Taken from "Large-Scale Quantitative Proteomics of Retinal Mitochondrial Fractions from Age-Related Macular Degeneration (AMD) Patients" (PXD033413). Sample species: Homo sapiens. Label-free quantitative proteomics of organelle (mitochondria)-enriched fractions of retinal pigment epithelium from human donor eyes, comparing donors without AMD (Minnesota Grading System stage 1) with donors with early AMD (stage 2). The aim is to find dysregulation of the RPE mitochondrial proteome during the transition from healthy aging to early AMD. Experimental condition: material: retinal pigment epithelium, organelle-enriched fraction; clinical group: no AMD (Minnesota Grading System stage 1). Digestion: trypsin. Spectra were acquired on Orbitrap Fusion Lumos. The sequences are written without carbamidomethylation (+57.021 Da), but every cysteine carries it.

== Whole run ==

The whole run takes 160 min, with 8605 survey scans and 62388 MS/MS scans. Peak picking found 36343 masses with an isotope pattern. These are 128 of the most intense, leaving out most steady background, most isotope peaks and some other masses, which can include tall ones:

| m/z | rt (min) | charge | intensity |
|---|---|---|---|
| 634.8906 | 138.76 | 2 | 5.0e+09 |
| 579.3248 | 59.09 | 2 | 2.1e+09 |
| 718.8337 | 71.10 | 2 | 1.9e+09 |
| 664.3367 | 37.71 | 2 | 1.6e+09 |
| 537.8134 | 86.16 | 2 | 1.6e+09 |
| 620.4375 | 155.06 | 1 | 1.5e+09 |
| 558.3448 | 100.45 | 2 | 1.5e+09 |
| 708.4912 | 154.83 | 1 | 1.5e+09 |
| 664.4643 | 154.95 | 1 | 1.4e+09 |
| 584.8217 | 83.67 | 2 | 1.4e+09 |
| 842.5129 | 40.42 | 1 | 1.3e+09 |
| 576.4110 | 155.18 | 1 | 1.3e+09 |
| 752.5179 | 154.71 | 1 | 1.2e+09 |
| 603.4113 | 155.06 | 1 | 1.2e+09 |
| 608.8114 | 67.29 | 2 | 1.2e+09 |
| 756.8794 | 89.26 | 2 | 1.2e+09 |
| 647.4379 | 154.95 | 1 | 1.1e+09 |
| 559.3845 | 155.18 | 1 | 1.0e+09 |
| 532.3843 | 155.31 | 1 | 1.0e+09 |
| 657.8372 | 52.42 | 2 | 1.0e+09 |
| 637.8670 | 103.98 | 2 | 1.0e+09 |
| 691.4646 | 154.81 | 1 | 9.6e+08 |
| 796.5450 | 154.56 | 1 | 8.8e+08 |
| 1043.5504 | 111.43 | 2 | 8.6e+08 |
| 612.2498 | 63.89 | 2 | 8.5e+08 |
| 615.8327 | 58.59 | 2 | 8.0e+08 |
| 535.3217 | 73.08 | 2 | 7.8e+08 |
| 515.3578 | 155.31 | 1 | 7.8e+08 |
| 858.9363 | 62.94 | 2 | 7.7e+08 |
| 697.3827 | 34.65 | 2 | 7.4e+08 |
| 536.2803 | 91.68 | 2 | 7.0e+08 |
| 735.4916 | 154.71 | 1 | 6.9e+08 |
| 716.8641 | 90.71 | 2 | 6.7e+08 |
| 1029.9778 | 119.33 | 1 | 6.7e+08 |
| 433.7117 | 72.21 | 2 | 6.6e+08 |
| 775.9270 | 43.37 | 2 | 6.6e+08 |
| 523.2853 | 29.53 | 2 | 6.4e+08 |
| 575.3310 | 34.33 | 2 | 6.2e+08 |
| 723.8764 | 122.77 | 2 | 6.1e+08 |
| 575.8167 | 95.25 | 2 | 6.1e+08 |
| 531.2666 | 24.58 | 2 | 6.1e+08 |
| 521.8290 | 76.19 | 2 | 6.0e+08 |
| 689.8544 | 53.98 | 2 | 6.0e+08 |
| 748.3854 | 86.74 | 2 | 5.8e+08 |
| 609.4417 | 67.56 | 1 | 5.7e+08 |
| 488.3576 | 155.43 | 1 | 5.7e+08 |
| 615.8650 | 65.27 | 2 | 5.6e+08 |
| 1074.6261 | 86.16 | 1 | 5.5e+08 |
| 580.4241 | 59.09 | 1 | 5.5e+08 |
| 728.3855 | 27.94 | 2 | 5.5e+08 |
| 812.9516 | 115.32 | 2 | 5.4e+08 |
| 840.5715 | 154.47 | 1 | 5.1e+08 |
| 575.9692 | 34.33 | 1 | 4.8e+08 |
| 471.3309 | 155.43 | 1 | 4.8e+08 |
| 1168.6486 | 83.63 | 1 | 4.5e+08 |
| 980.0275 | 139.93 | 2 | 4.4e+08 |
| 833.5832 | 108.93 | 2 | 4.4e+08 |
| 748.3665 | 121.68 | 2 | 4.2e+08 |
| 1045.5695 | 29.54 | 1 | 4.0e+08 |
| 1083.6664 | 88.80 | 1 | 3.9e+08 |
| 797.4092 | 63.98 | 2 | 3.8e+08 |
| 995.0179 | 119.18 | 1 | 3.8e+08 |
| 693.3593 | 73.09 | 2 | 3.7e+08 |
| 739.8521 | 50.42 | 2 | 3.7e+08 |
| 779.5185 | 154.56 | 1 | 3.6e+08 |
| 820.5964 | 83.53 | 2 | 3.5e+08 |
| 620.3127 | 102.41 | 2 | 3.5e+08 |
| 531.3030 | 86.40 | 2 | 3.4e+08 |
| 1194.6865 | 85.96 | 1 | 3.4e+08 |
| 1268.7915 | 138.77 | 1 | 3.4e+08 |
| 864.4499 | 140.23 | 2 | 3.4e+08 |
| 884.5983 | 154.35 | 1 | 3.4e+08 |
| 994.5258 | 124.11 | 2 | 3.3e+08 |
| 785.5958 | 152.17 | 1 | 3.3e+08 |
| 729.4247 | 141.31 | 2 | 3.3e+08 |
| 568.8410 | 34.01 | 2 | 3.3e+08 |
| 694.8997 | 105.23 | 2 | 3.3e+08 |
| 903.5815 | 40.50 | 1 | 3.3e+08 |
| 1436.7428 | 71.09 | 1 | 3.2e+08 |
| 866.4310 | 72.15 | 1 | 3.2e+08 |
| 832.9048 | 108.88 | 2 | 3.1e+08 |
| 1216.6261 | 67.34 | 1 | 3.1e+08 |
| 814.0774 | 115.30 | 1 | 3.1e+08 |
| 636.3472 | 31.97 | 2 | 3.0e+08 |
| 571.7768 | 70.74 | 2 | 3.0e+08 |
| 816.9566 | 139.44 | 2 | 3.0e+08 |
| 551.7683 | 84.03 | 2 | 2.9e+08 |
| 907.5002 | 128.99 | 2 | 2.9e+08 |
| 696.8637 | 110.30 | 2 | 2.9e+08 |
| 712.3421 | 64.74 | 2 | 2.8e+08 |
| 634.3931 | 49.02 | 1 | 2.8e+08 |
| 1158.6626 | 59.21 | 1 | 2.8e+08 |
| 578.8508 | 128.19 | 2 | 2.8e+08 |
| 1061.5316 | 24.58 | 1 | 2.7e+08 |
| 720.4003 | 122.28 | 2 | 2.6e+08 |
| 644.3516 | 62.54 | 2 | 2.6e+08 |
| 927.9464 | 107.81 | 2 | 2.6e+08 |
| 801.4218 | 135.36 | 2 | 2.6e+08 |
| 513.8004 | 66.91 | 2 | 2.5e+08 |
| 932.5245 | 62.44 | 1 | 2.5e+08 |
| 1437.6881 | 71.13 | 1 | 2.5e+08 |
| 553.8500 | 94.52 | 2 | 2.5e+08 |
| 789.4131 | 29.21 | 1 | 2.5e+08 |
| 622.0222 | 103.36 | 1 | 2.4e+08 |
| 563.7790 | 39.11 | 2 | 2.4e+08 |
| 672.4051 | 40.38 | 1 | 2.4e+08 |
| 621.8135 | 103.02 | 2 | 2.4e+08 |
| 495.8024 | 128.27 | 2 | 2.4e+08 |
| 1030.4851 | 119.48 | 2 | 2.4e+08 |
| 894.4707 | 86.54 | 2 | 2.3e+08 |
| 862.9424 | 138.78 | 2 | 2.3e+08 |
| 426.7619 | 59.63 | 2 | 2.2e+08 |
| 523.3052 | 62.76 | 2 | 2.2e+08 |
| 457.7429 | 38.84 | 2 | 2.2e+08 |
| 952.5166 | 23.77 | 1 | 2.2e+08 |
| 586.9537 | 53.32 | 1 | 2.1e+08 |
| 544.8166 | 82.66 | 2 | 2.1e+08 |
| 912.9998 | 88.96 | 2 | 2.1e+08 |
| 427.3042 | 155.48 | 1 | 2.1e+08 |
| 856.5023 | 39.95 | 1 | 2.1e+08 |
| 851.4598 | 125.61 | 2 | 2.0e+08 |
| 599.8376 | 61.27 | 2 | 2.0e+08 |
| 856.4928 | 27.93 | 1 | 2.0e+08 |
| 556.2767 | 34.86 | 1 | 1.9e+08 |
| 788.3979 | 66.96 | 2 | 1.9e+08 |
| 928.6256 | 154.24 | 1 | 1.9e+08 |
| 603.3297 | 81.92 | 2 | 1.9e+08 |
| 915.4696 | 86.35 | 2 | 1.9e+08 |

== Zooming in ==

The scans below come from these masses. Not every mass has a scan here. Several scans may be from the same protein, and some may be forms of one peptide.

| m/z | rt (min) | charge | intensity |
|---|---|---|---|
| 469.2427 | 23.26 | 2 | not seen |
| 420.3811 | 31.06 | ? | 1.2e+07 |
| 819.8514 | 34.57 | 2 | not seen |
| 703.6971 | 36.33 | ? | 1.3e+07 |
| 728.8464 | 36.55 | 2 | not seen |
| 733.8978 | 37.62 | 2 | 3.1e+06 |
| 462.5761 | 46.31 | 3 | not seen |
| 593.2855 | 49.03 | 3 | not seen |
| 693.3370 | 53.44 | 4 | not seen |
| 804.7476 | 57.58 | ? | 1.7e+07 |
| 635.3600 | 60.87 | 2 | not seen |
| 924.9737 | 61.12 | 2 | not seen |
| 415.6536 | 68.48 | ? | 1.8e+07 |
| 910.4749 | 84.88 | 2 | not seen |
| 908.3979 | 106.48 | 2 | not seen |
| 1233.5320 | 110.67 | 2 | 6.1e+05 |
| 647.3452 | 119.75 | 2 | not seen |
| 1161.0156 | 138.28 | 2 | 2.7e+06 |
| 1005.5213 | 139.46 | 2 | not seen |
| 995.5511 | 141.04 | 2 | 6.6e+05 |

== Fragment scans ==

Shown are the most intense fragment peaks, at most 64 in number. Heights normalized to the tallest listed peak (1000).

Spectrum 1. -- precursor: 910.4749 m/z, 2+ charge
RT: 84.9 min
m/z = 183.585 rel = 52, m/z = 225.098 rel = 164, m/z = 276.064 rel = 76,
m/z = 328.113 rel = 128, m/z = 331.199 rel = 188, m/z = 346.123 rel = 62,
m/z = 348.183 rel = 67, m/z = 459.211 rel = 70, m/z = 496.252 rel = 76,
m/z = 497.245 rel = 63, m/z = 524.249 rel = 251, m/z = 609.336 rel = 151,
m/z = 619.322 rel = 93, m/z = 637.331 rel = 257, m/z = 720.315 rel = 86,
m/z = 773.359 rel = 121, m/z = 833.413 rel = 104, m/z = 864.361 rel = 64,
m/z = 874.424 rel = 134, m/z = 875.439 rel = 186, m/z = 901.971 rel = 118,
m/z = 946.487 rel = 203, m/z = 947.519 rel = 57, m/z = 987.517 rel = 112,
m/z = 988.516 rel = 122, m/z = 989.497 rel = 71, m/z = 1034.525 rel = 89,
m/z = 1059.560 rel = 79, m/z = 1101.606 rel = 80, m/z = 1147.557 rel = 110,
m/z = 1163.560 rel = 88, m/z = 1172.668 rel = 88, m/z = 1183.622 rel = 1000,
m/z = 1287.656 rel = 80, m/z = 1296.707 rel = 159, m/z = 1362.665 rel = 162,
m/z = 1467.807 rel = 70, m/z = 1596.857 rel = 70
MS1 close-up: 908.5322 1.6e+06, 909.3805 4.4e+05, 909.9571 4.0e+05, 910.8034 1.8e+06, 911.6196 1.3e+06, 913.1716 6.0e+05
Peak labels: 773.359: y7, 874.424: y8, 987.517: y9, 1183.622: y11, 1296.707: y12, 225.098: b2, 524.249: b5, 637.331: b6, 619.322: b6-H2O, 496.252: a5, 609.336: a6, 901.971: prec-NH3(2+), 988.516: y9 isotope
Possible identities:
1. HSEGLLPVITPMAGNQR (prob. 90%)
Source protein: Sodium-coupled neutral amino acid transporter 3 (SLC38A3, Q99624)

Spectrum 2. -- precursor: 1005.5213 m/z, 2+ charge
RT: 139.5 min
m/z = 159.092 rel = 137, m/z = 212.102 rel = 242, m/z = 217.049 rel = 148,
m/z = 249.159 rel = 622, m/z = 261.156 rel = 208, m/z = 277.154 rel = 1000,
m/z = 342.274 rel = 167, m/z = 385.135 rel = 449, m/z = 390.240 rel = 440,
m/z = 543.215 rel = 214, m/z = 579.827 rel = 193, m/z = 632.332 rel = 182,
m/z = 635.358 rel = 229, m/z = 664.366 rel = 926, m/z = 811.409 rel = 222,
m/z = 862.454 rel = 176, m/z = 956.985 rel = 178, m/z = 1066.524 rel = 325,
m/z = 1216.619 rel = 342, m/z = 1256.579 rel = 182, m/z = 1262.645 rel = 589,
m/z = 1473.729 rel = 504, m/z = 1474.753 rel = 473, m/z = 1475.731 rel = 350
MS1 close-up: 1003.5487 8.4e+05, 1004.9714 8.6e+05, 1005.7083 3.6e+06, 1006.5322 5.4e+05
Peak labels: 664.366: y6, 1066.524: y9, 1262.645: y11, 1473.729: y13, 277.154: b2, 390.240: b3, 249.159: a2, 212.102: int. PN
Possible identities:
1. YLIFPNPVCLEPGISYK (prob. 90%)
Source protein: Laminin subunit beta-2 (LAMB2, P55268)

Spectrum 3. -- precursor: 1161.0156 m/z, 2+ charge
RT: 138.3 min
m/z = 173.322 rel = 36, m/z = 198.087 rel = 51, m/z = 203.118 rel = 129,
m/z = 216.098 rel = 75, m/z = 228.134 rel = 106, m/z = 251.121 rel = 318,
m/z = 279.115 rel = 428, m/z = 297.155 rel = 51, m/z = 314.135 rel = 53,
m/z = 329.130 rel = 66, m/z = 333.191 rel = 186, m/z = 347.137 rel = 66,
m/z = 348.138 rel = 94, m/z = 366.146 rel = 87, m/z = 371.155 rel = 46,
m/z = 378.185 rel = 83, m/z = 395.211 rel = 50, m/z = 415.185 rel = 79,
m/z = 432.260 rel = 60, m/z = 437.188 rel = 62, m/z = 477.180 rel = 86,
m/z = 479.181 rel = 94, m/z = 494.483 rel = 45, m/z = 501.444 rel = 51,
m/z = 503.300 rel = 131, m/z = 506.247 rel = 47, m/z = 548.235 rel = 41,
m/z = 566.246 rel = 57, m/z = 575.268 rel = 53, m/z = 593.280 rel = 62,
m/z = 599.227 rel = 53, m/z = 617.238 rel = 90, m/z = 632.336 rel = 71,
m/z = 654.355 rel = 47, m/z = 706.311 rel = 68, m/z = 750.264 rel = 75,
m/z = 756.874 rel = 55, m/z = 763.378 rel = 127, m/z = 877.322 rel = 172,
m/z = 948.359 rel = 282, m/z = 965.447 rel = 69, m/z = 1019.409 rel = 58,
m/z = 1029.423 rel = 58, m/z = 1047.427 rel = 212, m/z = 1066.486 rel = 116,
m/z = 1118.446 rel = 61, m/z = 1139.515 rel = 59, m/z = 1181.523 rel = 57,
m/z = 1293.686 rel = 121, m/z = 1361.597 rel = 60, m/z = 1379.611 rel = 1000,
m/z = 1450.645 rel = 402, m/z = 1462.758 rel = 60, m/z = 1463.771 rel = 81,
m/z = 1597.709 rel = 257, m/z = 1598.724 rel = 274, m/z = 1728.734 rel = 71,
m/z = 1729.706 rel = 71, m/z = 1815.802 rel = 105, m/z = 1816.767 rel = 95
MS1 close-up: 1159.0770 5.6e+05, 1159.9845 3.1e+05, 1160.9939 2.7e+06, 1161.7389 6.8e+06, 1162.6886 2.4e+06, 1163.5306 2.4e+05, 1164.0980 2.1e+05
Peak labels: 333.191: y2, 432.260: y3, 503.300: y4, 632.336: y5, 763.378: y6, 965.447: y8, 1066.486: y9, 1181.523: y10, 1379.611: y12, 1450.645: y13, 1597.709: y14, 1728.734: y15, 1815.802: y16, 279.115: b2, 378.185: b3, 506.247: b4, 593.280: b5, 1361.597: y12-H2O, 575.268: b5-H2O, 706.311: b6-H2O, 251.121: a2, 198.087: int. QS-H2O, 216.098: int. QS, 228.134: int. VQ, 314.135: int. PTD, 329.130: int. QSM-H2O, 347.137: int. QSM, 348.138: int. SMF-H2O, 366.146: int. SMF, 415.185: int. PTDT, 437.188: int. SMFA, 617.238: int. PTDTSD, 1598.724: y14 isotope
Possible identities:
1. FMVQSMFAPTDTSDMEAVWK (prob. 99%)
Source protein: Vesicle-associated membrane protein-associated protein B/C (VAPB, O95292)

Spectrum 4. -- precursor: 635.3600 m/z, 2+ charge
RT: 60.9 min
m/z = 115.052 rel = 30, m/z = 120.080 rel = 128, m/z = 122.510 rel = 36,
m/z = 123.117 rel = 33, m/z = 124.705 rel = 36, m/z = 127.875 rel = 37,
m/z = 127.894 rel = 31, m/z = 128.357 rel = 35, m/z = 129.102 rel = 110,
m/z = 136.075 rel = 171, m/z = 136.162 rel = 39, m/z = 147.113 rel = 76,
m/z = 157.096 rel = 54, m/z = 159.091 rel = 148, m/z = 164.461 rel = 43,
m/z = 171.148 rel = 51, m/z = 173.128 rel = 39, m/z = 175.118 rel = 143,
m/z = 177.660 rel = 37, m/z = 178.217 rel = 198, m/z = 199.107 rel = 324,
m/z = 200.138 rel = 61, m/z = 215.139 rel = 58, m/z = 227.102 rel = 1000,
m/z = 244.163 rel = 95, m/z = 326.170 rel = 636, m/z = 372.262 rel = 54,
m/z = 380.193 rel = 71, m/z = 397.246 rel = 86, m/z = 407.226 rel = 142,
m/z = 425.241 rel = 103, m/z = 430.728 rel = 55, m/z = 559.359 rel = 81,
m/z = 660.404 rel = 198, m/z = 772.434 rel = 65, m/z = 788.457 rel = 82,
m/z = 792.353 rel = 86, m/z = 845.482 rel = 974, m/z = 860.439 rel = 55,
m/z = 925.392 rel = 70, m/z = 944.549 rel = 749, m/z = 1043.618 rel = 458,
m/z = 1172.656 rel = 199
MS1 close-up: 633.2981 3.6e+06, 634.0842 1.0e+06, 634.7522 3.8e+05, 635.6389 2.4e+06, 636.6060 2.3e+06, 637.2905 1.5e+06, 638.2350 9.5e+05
Peak labels: 175.118: y1, 559.359: y5, 660.404: y6, 788.457: y7, 845.482: y8, 944.549: y9, 1043.618: y10, 1172.656: y11, 227.102: b2, 326.170: b3, 425.241: b4, 407.226: b4-H2O, 199.107: a2, 397.246: a4, 129.102: int. VG-CO, 157.096: int. VG
Possible identities:
1. PEVVGQTSALLR (prob. 99%)
Source protein: Retinol-binding protein 3 (RBP3, P10745)

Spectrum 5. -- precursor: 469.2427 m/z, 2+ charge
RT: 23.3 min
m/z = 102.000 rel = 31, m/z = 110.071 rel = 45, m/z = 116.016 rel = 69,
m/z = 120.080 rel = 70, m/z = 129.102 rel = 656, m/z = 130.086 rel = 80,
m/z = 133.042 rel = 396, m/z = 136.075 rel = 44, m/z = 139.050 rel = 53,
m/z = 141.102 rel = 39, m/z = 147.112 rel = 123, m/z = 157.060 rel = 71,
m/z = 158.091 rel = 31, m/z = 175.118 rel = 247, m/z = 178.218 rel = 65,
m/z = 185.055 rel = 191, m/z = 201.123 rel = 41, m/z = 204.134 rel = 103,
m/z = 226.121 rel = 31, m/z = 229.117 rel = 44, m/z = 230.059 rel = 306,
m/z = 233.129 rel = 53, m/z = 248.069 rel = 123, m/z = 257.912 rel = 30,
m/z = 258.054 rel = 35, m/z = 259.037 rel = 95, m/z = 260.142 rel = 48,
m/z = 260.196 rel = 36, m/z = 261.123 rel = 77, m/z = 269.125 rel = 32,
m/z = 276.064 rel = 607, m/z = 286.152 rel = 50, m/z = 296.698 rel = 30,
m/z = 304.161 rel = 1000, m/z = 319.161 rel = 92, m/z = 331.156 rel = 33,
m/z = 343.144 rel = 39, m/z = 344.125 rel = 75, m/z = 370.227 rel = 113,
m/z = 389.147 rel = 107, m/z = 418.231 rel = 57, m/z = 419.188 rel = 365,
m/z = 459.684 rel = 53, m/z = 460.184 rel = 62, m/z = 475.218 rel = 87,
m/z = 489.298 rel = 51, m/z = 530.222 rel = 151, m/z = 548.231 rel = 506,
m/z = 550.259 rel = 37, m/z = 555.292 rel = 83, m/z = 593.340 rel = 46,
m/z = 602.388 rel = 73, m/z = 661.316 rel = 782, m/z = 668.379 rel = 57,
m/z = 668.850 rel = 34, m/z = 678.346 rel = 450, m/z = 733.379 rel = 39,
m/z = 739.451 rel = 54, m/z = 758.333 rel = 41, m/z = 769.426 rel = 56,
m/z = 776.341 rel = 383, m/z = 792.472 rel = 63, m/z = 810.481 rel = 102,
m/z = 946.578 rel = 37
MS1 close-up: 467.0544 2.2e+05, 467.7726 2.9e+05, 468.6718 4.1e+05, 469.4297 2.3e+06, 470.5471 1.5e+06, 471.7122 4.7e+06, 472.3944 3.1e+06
Peak labels: -
Possible identities: unidentified
A peptide near this m/z would explain some peaks: CDLEDER (2+, m/z 468.69): 175.118: y1, 276.064: b2, 304.161: y2, 389.147: b3, 419.188: y3, 548.231: y4, 661.316: y5, 776.341: y6

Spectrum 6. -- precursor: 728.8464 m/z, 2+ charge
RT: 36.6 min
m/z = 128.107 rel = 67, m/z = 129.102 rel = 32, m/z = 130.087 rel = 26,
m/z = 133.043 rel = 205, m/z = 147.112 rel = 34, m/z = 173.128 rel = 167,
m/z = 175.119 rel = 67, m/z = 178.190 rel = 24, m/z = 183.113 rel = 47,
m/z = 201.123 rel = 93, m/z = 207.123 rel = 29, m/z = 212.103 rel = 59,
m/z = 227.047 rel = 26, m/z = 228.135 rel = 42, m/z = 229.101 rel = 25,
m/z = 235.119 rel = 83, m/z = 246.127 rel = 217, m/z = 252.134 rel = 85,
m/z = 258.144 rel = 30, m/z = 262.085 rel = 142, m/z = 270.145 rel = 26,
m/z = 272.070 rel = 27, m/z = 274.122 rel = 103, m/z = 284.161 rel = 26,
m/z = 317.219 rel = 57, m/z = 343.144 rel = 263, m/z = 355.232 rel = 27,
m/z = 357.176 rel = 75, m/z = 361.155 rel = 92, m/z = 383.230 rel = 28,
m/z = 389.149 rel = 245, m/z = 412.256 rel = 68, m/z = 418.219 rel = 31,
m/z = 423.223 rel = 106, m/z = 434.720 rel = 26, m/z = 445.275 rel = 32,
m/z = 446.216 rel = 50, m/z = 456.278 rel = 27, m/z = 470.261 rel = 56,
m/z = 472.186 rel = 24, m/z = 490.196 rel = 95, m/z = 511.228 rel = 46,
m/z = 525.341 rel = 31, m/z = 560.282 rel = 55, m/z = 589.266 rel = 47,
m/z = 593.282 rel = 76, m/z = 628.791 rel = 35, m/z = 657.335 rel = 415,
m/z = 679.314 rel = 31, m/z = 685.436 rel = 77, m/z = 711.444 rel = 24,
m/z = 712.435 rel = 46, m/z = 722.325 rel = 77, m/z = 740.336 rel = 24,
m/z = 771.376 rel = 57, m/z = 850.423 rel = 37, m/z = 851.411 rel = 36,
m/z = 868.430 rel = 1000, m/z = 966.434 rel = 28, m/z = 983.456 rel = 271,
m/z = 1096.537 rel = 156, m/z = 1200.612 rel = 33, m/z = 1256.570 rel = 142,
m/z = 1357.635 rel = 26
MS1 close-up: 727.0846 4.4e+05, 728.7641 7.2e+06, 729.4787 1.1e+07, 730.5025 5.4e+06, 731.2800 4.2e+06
Peak labels: 147.112: y1, 423.223: y3, 560.282: y4, 657.335: y5, 771.376: y6, 868.430: y7, 434.720: y7(2+), 983.456: y8, 1096.537: y9, 1256.570: y10, 628.791: y10(2+), 1357.635: y11, 679.314: y11(2+), 201.123: b2, 361.155: b3, 589.266: b5, 129.102: y1-H2O, 130.087: y1-NH3, 258.144: y2-H2O, 850.423: y7-H2O, 851.411: y7-NH3, 966.434: y8-NH3, 183.113: b2-H2O, 343.144: b3-H2O, 173.128: a2, 207.123: int. PH-CO, 212.103: int. PN, 235.119: int. PH, 246.127: int. CL-CO, 262.085: int. TC, 274.122: int. CL, 389.149: int. CLD, 446.216: int. PNPH, 490.196: int. TCLD, 511.228: int. PHFE, 593.282: int. PNPHF, 722.325: int. PNPHFE, 133.043: immonium C(cam)
Possible identities:
1. VTCLDPNPHFEK (prob. 99%)
Source protein: Thiol S-methyltransferase TMT1B (TMT1B, Q6UX53)

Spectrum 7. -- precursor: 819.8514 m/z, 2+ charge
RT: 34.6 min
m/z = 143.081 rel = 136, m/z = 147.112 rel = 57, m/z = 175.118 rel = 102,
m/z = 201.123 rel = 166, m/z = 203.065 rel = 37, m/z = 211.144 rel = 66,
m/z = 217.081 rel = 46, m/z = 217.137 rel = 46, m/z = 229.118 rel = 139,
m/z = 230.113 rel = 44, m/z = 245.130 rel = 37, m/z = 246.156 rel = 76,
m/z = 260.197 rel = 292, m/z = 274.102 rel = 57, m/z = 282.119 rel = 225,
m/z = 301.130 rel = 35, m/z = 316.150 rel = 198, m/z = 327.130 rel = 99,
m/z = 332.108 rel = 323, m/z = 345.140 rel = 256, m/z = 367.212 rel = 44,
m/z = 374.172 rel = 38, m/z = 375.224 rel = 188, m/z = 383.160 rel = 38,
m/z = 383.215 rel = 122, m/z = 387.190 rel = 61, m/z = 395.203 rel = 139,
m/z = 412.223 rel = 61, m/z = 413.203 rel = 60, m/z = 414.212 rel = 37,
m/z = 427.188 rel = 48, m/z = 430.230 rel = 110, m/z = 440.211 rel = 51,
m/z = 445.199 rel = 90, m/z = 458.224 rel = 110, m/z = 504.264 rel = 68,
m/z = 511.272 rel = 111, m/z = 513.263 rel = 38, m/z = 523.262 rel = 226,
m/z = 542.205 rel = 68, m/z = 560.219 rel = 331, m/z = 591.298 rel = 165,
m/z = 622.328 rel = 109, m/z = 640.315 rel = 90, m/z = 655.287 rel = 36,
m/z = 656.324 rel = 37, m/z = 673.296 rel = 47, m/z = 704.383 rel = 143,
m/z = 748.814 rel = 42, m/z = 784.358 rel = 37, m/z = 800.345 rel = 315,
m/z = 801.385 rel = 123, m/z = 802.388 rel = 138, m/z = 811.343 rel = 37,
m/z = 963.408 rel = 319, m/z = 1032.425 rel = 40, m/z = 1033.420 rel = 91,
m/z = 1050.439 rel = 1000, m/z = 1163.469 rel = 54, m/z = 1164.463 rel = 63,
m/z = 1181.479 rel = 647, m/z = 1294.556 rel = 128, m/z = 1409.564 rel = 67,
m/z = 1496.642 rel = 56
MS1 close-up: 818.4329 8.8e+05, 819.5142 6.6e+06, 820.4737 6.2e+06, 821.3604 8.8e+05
Peak labels: 175.118: y1, 246.156: y2, 383.215: y3, 511.272: y4, 640.315: y5, 800.345: y6, 963.408: y7, 1050.439: y8, 1181.479: y9, 1294.556: y10, 748.814: y12(2+), 143.081: b2, 230.113: b3, 345.140: b4, 458.224: b5, 1032.425: y8-H2O, 1033.420: y8-NH3, 1163.469: y9-H2O, 1164.463: y9-NH3, 327.130: b4-H2O, 440.211: b5-H2O, 430.230: a5, 811.343: prec-NH3(2+), 201.123: int. DL-CO, 203.065: int. SD, 217.137: int. LM-CO, 229.118: int. DL, 245.130: int. LM, 274.102: int. ASD, 316.150: int. SDL, 387.190: int. ASDL
Possible identities:
1. AASDLMSYCEQHAR (prob. 99%)
Source protein: Guanine nucleotide-binding protein G(I)/G(S)/G(O) subunit gamma-7 (GNG7, O60262)

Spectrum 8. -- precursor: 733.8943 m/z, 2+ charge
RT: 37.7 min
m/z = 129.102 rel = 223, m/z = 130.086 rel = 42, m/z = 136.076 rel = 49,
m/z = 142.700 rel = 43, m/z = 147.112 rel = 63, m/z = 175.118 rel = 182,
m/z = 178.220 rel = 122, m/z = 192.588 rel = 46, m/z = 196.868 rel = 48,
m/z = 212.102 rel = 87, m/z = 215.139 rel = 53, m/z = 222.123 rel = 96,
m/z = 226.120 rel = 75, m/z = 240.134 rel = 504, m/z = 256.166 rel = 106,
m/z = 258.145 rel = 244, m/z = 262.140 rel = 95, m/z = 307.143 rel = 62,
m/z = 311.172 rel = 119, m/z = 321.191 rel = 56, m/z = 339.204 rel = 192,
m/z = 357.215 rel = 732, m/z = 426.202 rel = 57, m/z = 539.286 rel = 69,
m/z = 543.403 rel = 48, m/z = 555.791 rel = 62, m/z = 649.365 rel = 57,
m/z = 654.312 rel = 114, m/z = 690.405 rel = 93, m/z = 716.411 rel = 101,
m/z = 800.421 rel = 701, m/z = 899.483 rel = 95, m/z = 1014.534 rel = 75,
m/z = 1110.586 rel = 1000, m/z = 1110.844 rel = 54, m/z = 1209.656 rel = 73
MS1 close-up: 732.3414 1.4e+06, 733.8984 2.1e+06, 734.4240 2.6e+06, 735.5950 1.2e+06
Peak labels: 147.112: y1, 262.140: y2, 800.421: y7, 899.483: y8, 1110.586: y10, 555.791: y10(2+), 1209.656: y11, 258.145: b2, 357.215: b3, 129.102: y1-H2O, 130.086: y1-NH3, 240.134: b2-H2O, 339.204: b3-H2O, 649.365: b6-H2O, 212.102: int. PN, 226.120: int. PQ, 311.172: int. VPN, 426.202: int. PQEA, 539.286: int. PQEAL, 654.312: int. PQEALD
Possible identities:
1. EKVPNVPQEALDK (prob. 99%)
Source protein: von Willebrand factor A domain-containing protein 8 (VWA8, A3KMH1)

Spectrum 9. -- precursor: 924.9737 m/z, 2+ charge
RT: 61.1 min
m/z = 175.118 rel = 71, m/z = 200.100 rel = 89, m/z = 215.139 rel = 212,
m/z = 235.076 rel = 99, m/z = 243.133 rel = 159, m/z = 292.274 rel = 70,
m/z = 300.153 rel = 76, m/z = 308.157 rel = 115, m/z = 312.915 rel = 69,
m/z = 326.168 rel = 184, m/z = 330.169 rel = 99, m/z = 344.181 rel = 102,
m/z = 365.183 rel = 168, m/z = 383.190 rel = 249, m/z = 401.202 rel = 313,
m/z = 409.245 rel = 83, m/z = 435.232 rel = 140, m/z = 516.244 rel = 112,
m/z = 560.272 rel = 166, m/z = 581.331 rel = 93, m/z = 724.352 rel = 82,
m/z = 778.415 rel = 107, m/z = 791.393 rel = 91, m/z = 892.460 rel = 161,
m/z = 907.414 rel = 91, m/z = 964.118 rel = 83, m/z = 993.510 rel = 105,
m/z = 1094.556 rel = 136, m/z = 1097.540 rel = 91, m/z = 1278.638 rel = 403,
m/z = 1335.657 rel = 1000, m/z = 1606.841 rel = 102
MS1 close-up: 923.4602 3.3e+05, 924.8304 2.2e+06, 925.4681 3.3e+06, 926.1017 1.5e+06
Peak labels: 892.460: y8, 993.510: y9, 1094.556: y10, 1278.638: y12, 1335.657: y13, 243.133: b2, 344.181: b3, 401.202: b4, 326.168: b3-H2O, 383.190: b4-H2O, 215.139: a2
Possible identities:
1. EITGIGPSTTTETETIAK (prob. 90%)
Source protein: Vacuolar protein sorting-associated protein 26A (VPS26A, O75436)

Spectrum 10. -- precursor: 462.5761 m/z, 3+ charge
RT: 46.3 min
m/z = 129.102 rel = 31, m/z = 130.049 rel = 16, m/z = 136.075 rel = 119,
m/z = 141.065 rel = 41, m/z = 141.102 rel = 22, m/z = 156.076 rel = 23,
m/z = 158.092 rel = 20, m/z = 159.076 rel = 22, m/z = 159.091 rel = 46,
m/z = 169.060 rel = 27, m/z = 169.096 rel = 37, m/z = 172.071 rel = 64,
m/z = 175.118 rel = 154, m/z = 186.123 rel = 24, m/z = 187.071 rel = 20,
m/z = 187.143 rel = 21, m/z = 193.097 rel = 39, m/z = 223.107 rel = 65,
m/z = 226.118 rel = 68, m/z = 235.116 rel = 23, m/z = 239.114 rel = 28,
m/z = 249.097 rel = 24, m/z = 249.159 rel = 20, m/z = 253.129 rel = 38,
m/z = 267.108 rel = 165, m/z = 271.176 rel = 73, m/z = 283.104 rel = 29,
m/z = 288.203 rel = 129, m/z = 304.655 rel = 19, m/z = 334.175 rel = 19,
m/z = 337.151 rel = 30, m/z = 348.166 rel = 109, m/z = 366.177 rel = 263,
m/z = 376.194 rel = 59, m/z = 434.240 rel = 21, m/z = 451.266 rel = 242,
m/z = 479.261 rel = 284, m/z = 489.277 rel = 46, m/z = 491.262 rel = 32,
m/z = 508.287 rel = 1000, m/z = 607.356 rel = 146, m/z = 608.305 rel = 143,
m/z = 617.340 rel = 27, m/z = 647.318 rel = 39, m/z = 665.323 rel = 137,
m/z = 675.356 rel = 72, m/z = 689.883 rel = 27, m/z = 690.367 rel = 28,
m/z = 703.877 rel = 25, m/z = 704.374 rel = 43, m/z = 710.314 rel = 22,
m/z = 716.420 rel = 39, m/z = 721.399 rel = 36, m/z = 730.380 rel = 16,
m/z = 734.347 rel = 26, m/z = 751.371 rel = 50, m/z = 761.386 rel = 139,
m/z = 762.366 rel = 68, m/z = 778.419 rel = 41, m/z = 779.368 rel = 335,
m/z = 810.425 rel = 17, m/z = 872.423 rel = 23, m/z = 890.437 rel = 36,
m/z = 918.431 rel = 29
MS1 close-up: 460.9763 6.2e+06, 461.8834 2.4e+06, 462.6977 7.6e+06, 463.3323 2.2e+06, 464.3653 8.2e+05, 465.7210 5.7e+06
Peak labels: 175.118: y1, 288.203: y2, 451.266: y3, 508.287: y4, 607.356: y5, 721.399: y6, 778.419: y7, 267.108: b2, 366.177: b3, 479.261: b4, 608.305: b5, 304.655: b5(2+), 665.323: b6, 779.368: b7, 158.092: y1-NH3, 271.176: y2-NH3, 434.240: y3-NH3, 491.262: y4-NH3, 704.374: y6-NH3, 761.386: y7-NH3, 890.437: y8-NH3, 249.097: b2-H2O, 348.166: b3-H2O, 647.318: b6-H2O, 918.431: b9-NH3, 239.114: a2, 751.371: a7, 159.076: int. EG-CO, 169.060: int. EG-H2O, 172.071: int. GN, 187.071: int. EG, 334.175: int. GYL, 136.075: immonium Y
Possible identities:
1. HEVLEGNVGYLR (prob. 99%)
Source protein: Retinol-binding protein 3 (RBP3, P10745)

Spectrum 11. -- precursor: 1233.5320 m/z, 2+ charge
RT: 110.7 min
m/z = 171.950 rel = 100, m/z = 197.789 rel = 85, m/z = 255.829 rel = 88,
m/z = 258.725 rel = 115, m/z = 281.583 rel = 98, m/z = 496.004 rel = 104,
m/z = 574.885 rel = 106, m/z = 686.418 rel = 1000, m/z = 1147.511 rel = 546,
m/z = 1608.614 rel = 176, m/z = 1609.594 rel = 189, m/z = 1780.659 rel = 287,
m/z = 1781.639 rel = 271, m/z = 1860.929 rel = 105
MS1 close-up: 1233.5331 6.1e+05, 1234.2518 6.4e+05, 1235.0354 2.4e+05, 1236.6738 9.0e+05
Peak labels: 1147.511: b9
Possible identities:
1. TNFHQRFESPESQASAEQPEM(ox) (prob. 45%)
2. something else (prob. 55%)
Source protein: Vacuolar protein sorting-associated protein 26A (VPS26A, O75436), if the peptide is right

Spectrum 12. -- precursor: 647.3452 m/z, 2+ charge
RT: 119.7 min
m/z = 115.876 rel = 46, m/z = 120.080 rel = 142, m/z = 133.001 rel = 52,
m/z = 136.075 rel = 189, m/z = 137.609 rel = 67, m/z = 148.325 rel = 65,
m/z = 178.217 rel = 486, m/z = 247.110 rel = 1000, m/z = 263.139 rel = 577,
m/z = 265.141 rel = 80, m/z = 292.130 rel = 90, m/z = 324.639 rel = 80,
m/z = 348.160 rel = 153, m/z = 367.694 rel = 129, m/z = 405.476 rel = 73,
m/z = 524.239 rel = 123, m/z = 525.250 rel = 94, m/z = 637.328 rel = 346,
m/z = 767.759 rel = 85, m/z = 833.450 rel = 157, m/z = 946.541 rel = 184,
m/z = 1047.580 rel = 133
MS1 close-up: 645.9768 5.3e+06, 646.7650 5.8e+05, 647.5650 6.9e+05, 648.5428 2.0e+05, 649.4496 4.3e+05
Relative to scan 1, this peptide measures about 526.26 Da lighter. The peaks in common include that scan's b5 and b6. Shifted by that mass: scan 1's y8 to 348.160 (y3 here).
Peak labels: 247.110: y2, 348.160: y3, 524.239: b5, 637.328: b6, 367.694: b7(2+), 833.450: b8, 946.541: b9, 1047.580: b10
Possible identities:
1. HSEGLLPVITPM (prob. 99%)
Source protein: Sodium-coupled neutral amino acid transporter 3 (SLC38A3, Q99624)

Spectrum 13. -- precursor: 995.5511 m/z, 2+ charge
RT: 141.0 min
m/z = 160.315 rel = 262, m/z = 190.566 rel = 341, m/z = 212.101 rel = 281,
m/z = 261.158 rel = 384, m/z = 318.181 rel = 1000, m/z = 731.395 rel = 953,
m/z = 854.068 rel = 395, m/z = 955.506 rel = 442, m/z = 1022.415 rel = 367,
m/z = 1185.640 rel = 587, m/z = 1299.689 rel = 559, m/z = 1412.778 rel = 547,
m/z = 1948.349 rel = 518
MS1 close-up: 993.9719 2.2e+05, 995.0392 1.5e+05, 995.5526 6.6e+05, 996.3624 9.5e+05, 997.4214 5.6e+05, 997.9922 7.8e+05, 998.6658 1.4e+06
Peak labels: 731.395: y7, 1185.640: y11, 1299.689: y12, 1412.778: y13, 261.158: b2, 318.181: b3, 955.506: y9-NH3
Possible identities:
1. LFGLFLNNVQLGPSLTEK (prob. 90%)
Source protein: Toll-like receptor 3 (TLR3, O15455)

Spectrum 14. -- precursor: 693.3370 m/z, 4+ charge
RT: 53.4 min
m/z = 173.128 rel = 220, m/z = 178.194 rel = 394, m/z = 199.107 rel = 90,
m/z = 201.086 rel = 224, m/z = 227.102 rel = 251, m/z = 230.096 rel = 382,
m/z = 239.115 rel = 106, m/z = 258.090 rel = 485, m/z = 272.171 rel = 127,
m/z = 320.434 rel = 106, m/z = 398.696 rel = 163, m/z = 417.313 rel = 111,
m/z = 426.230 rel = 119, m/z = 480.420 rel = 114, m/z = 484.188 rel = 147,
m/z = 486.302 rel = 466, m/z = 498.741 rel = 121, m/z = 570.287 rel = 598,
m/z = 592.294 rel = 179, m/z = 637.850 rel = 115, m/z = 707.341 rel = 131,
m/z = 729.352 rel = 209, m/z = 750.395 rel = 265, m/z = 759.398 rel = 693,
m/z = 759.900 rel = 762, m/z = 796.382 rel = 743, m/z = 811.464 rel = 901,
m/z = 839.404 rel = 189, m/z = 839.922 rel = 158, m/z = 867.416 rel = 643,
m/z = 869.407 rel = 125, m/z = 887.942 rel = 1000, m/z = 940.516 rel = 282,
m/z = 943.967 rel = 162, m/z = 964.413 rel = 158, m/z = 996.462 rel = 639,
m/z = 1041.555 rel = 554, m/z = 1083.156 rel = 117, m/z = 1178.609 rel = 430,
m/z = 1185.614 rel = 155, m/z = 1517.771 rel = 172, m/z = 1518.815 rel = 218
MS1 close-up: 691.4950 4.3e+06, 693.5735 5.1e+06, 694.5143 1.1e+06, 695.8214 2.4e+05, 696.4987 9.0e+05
Peak labels: 486.302: y4, 811.464: y7, 940.516: y8, 1041.555: y9, 1178.609: y10, 1517.771: y13, 759.398: y13(2+), 839.404: y14(2+), 887.942: y15(2+), 592.294: y15(3+), 426.230: b4, 570.287: b6, 796.382: b8, 398.696: b8(2+), 867.416: b9, 996.462: b10, 498.741: b10(2+), 637.850: y11-NH3(2+), 750.395: y13-H2O(2+), 199.107: int. PE-CO, 201.086: int. EA, 227.102: int. PE, 230.096: int. PC-CO, 239.115: int. HT, 258.090: int. PC, 484.188: int. EPCP, 759.900: y13(2+) isotope
Possible identities:
1. KPEASGPEAEPCPELHTEPVEPLTR (prob. 99%)
Source protein: WD repeat-containing protein 91 (WDR91, A4D1P6)

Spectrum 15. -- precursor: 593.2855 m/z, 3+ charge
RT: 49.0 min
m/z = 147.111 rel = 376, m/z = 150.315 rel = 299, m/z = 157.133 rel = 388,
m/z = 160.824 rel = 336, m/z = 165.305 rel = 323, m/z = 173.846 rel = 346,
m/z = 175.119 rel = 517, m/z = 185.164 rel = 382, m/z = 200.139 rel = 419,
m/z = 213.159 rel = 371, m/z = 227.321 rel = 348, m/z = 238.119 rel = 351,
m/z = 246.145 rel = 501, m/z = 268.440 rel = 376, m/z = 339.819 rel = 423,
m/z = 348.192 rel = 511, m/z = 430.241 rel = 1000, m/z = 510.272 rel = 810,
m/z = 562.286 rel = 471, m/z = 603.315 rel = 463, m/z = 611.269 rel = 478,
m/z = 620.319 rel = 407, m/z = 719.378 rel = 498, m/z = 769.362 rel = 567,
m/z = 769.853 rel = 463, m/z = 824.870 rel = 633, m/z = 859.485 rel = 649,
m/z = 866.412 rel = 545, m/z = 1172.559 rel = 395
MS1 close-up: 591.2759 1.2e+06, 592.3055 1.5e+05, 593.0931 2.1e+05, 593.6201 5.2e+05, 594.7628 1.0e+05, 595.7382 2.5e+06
Peak labels: -
Possible identities: unknown

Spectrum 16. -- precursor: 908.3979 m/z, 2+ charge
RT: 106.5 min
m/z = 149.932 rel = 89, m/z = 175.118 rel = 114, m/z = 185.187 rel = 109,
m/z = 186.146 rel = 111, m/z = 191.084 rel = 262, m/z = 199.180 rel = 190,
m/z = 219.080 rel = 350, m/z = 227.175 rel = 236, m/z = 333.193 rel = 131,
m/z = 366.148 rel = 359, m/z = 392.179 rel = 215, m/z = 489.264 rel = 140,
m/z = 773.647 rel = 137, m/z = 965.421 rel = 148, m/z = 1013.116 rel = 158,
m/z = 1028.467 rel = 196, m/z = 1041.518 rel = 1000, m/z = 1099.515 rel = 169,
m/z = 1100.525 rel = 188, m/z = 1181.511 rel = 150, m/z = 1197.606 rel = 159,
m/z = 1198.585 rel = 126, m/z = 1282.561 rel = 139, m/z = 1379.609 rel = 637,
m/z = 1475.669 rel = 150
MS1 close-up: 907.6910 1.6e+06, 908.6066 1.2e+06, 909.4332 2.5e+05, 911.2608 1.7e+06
Compared with scan 3, the neutral mass is about 505.24 Da lighter. Recurring here: scan 3's y2, y10 and y12.
Peak labels: 333.193: y2, 1181.511: y10, 1282.561: y11, 1379.609: y12, 219.080: b2, 366.148: b3, 191.084: a2
Possible identities:
1. SMFAPTDTSDMEAVWK (prob. 90%)
Source protein: Vesicle-associated membrane protein-associated protein B/C (VAPB, O95292)

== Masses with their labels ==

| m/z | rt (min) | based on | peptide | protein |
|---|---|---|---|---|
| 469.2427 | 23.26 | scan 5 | unassigned | - |
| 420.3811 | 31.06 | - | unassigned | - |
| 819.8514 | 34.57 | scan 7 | AASDLMSYCEQHAR | GNG7 |
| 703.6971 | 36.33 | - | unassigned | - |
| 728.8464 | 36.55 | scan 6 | VTCLDPNPHFEK | TMT1B |
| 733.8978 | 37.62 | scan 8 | EKVPNVPQEALDK | VWA8 |
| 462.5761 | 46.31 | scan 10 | HEVLEGNVGYLR | RBP3 |
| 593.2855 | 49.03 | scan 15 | unassigned | - |
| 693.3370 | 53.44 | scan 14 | KPEASGPEAEPCPELHTEPVEPLTR | WDR91 |
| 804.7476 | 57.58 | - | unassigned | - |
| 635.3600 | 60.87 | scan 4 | PEVVGQTSALLR | RBP3 |
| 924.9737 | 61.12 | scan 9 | EITGIGPSTTTETETIAK | VPS26A |
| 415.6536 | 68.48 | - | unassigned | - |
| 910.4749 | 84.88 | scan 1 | HSEGLLPVITPMAGNQR | SLC38A3 |
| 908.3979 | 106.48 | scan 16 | SMFAPTDTSDMEAVWK | VAPB |
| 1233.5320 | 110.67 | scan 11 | TNFHQRFESPESQASAEQPEM(ox) (only a guess) | VPS26A, if the peptide is right |
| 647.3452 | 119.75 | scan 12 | HSEGLLPVITPM | SLC38A3 |
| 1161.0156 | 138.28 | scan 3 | FMVQSMFAPTDTSDMEAVWK | VAPB |
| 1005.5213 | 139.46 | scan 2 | YLIFPNPVCLEPGISYK | LAMB2 |
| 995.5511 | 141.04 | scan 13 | LFGLFLNNVQLGPSLTEK | TLR3 |

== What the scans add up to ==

- Scans 1 and 12: 2 peptides of Sodium-coupled neutral amino acid transporter 3 (SLC38A3, Q99624). These scans cover residues 18-34 of its 504 residues.
- Scans 3 and 16: 2 peptides of Vesicle-associated membrane protein-associated protein B/C (VAPB, O95292). These scans cover residues 88-107 of its 243 residues.
- Scans 4 and 10: 2 peptides of Retinol-binding protein 3 (RBP3, P10745). These scans cover residues 123-134 and 654-665 of its 1247 residues.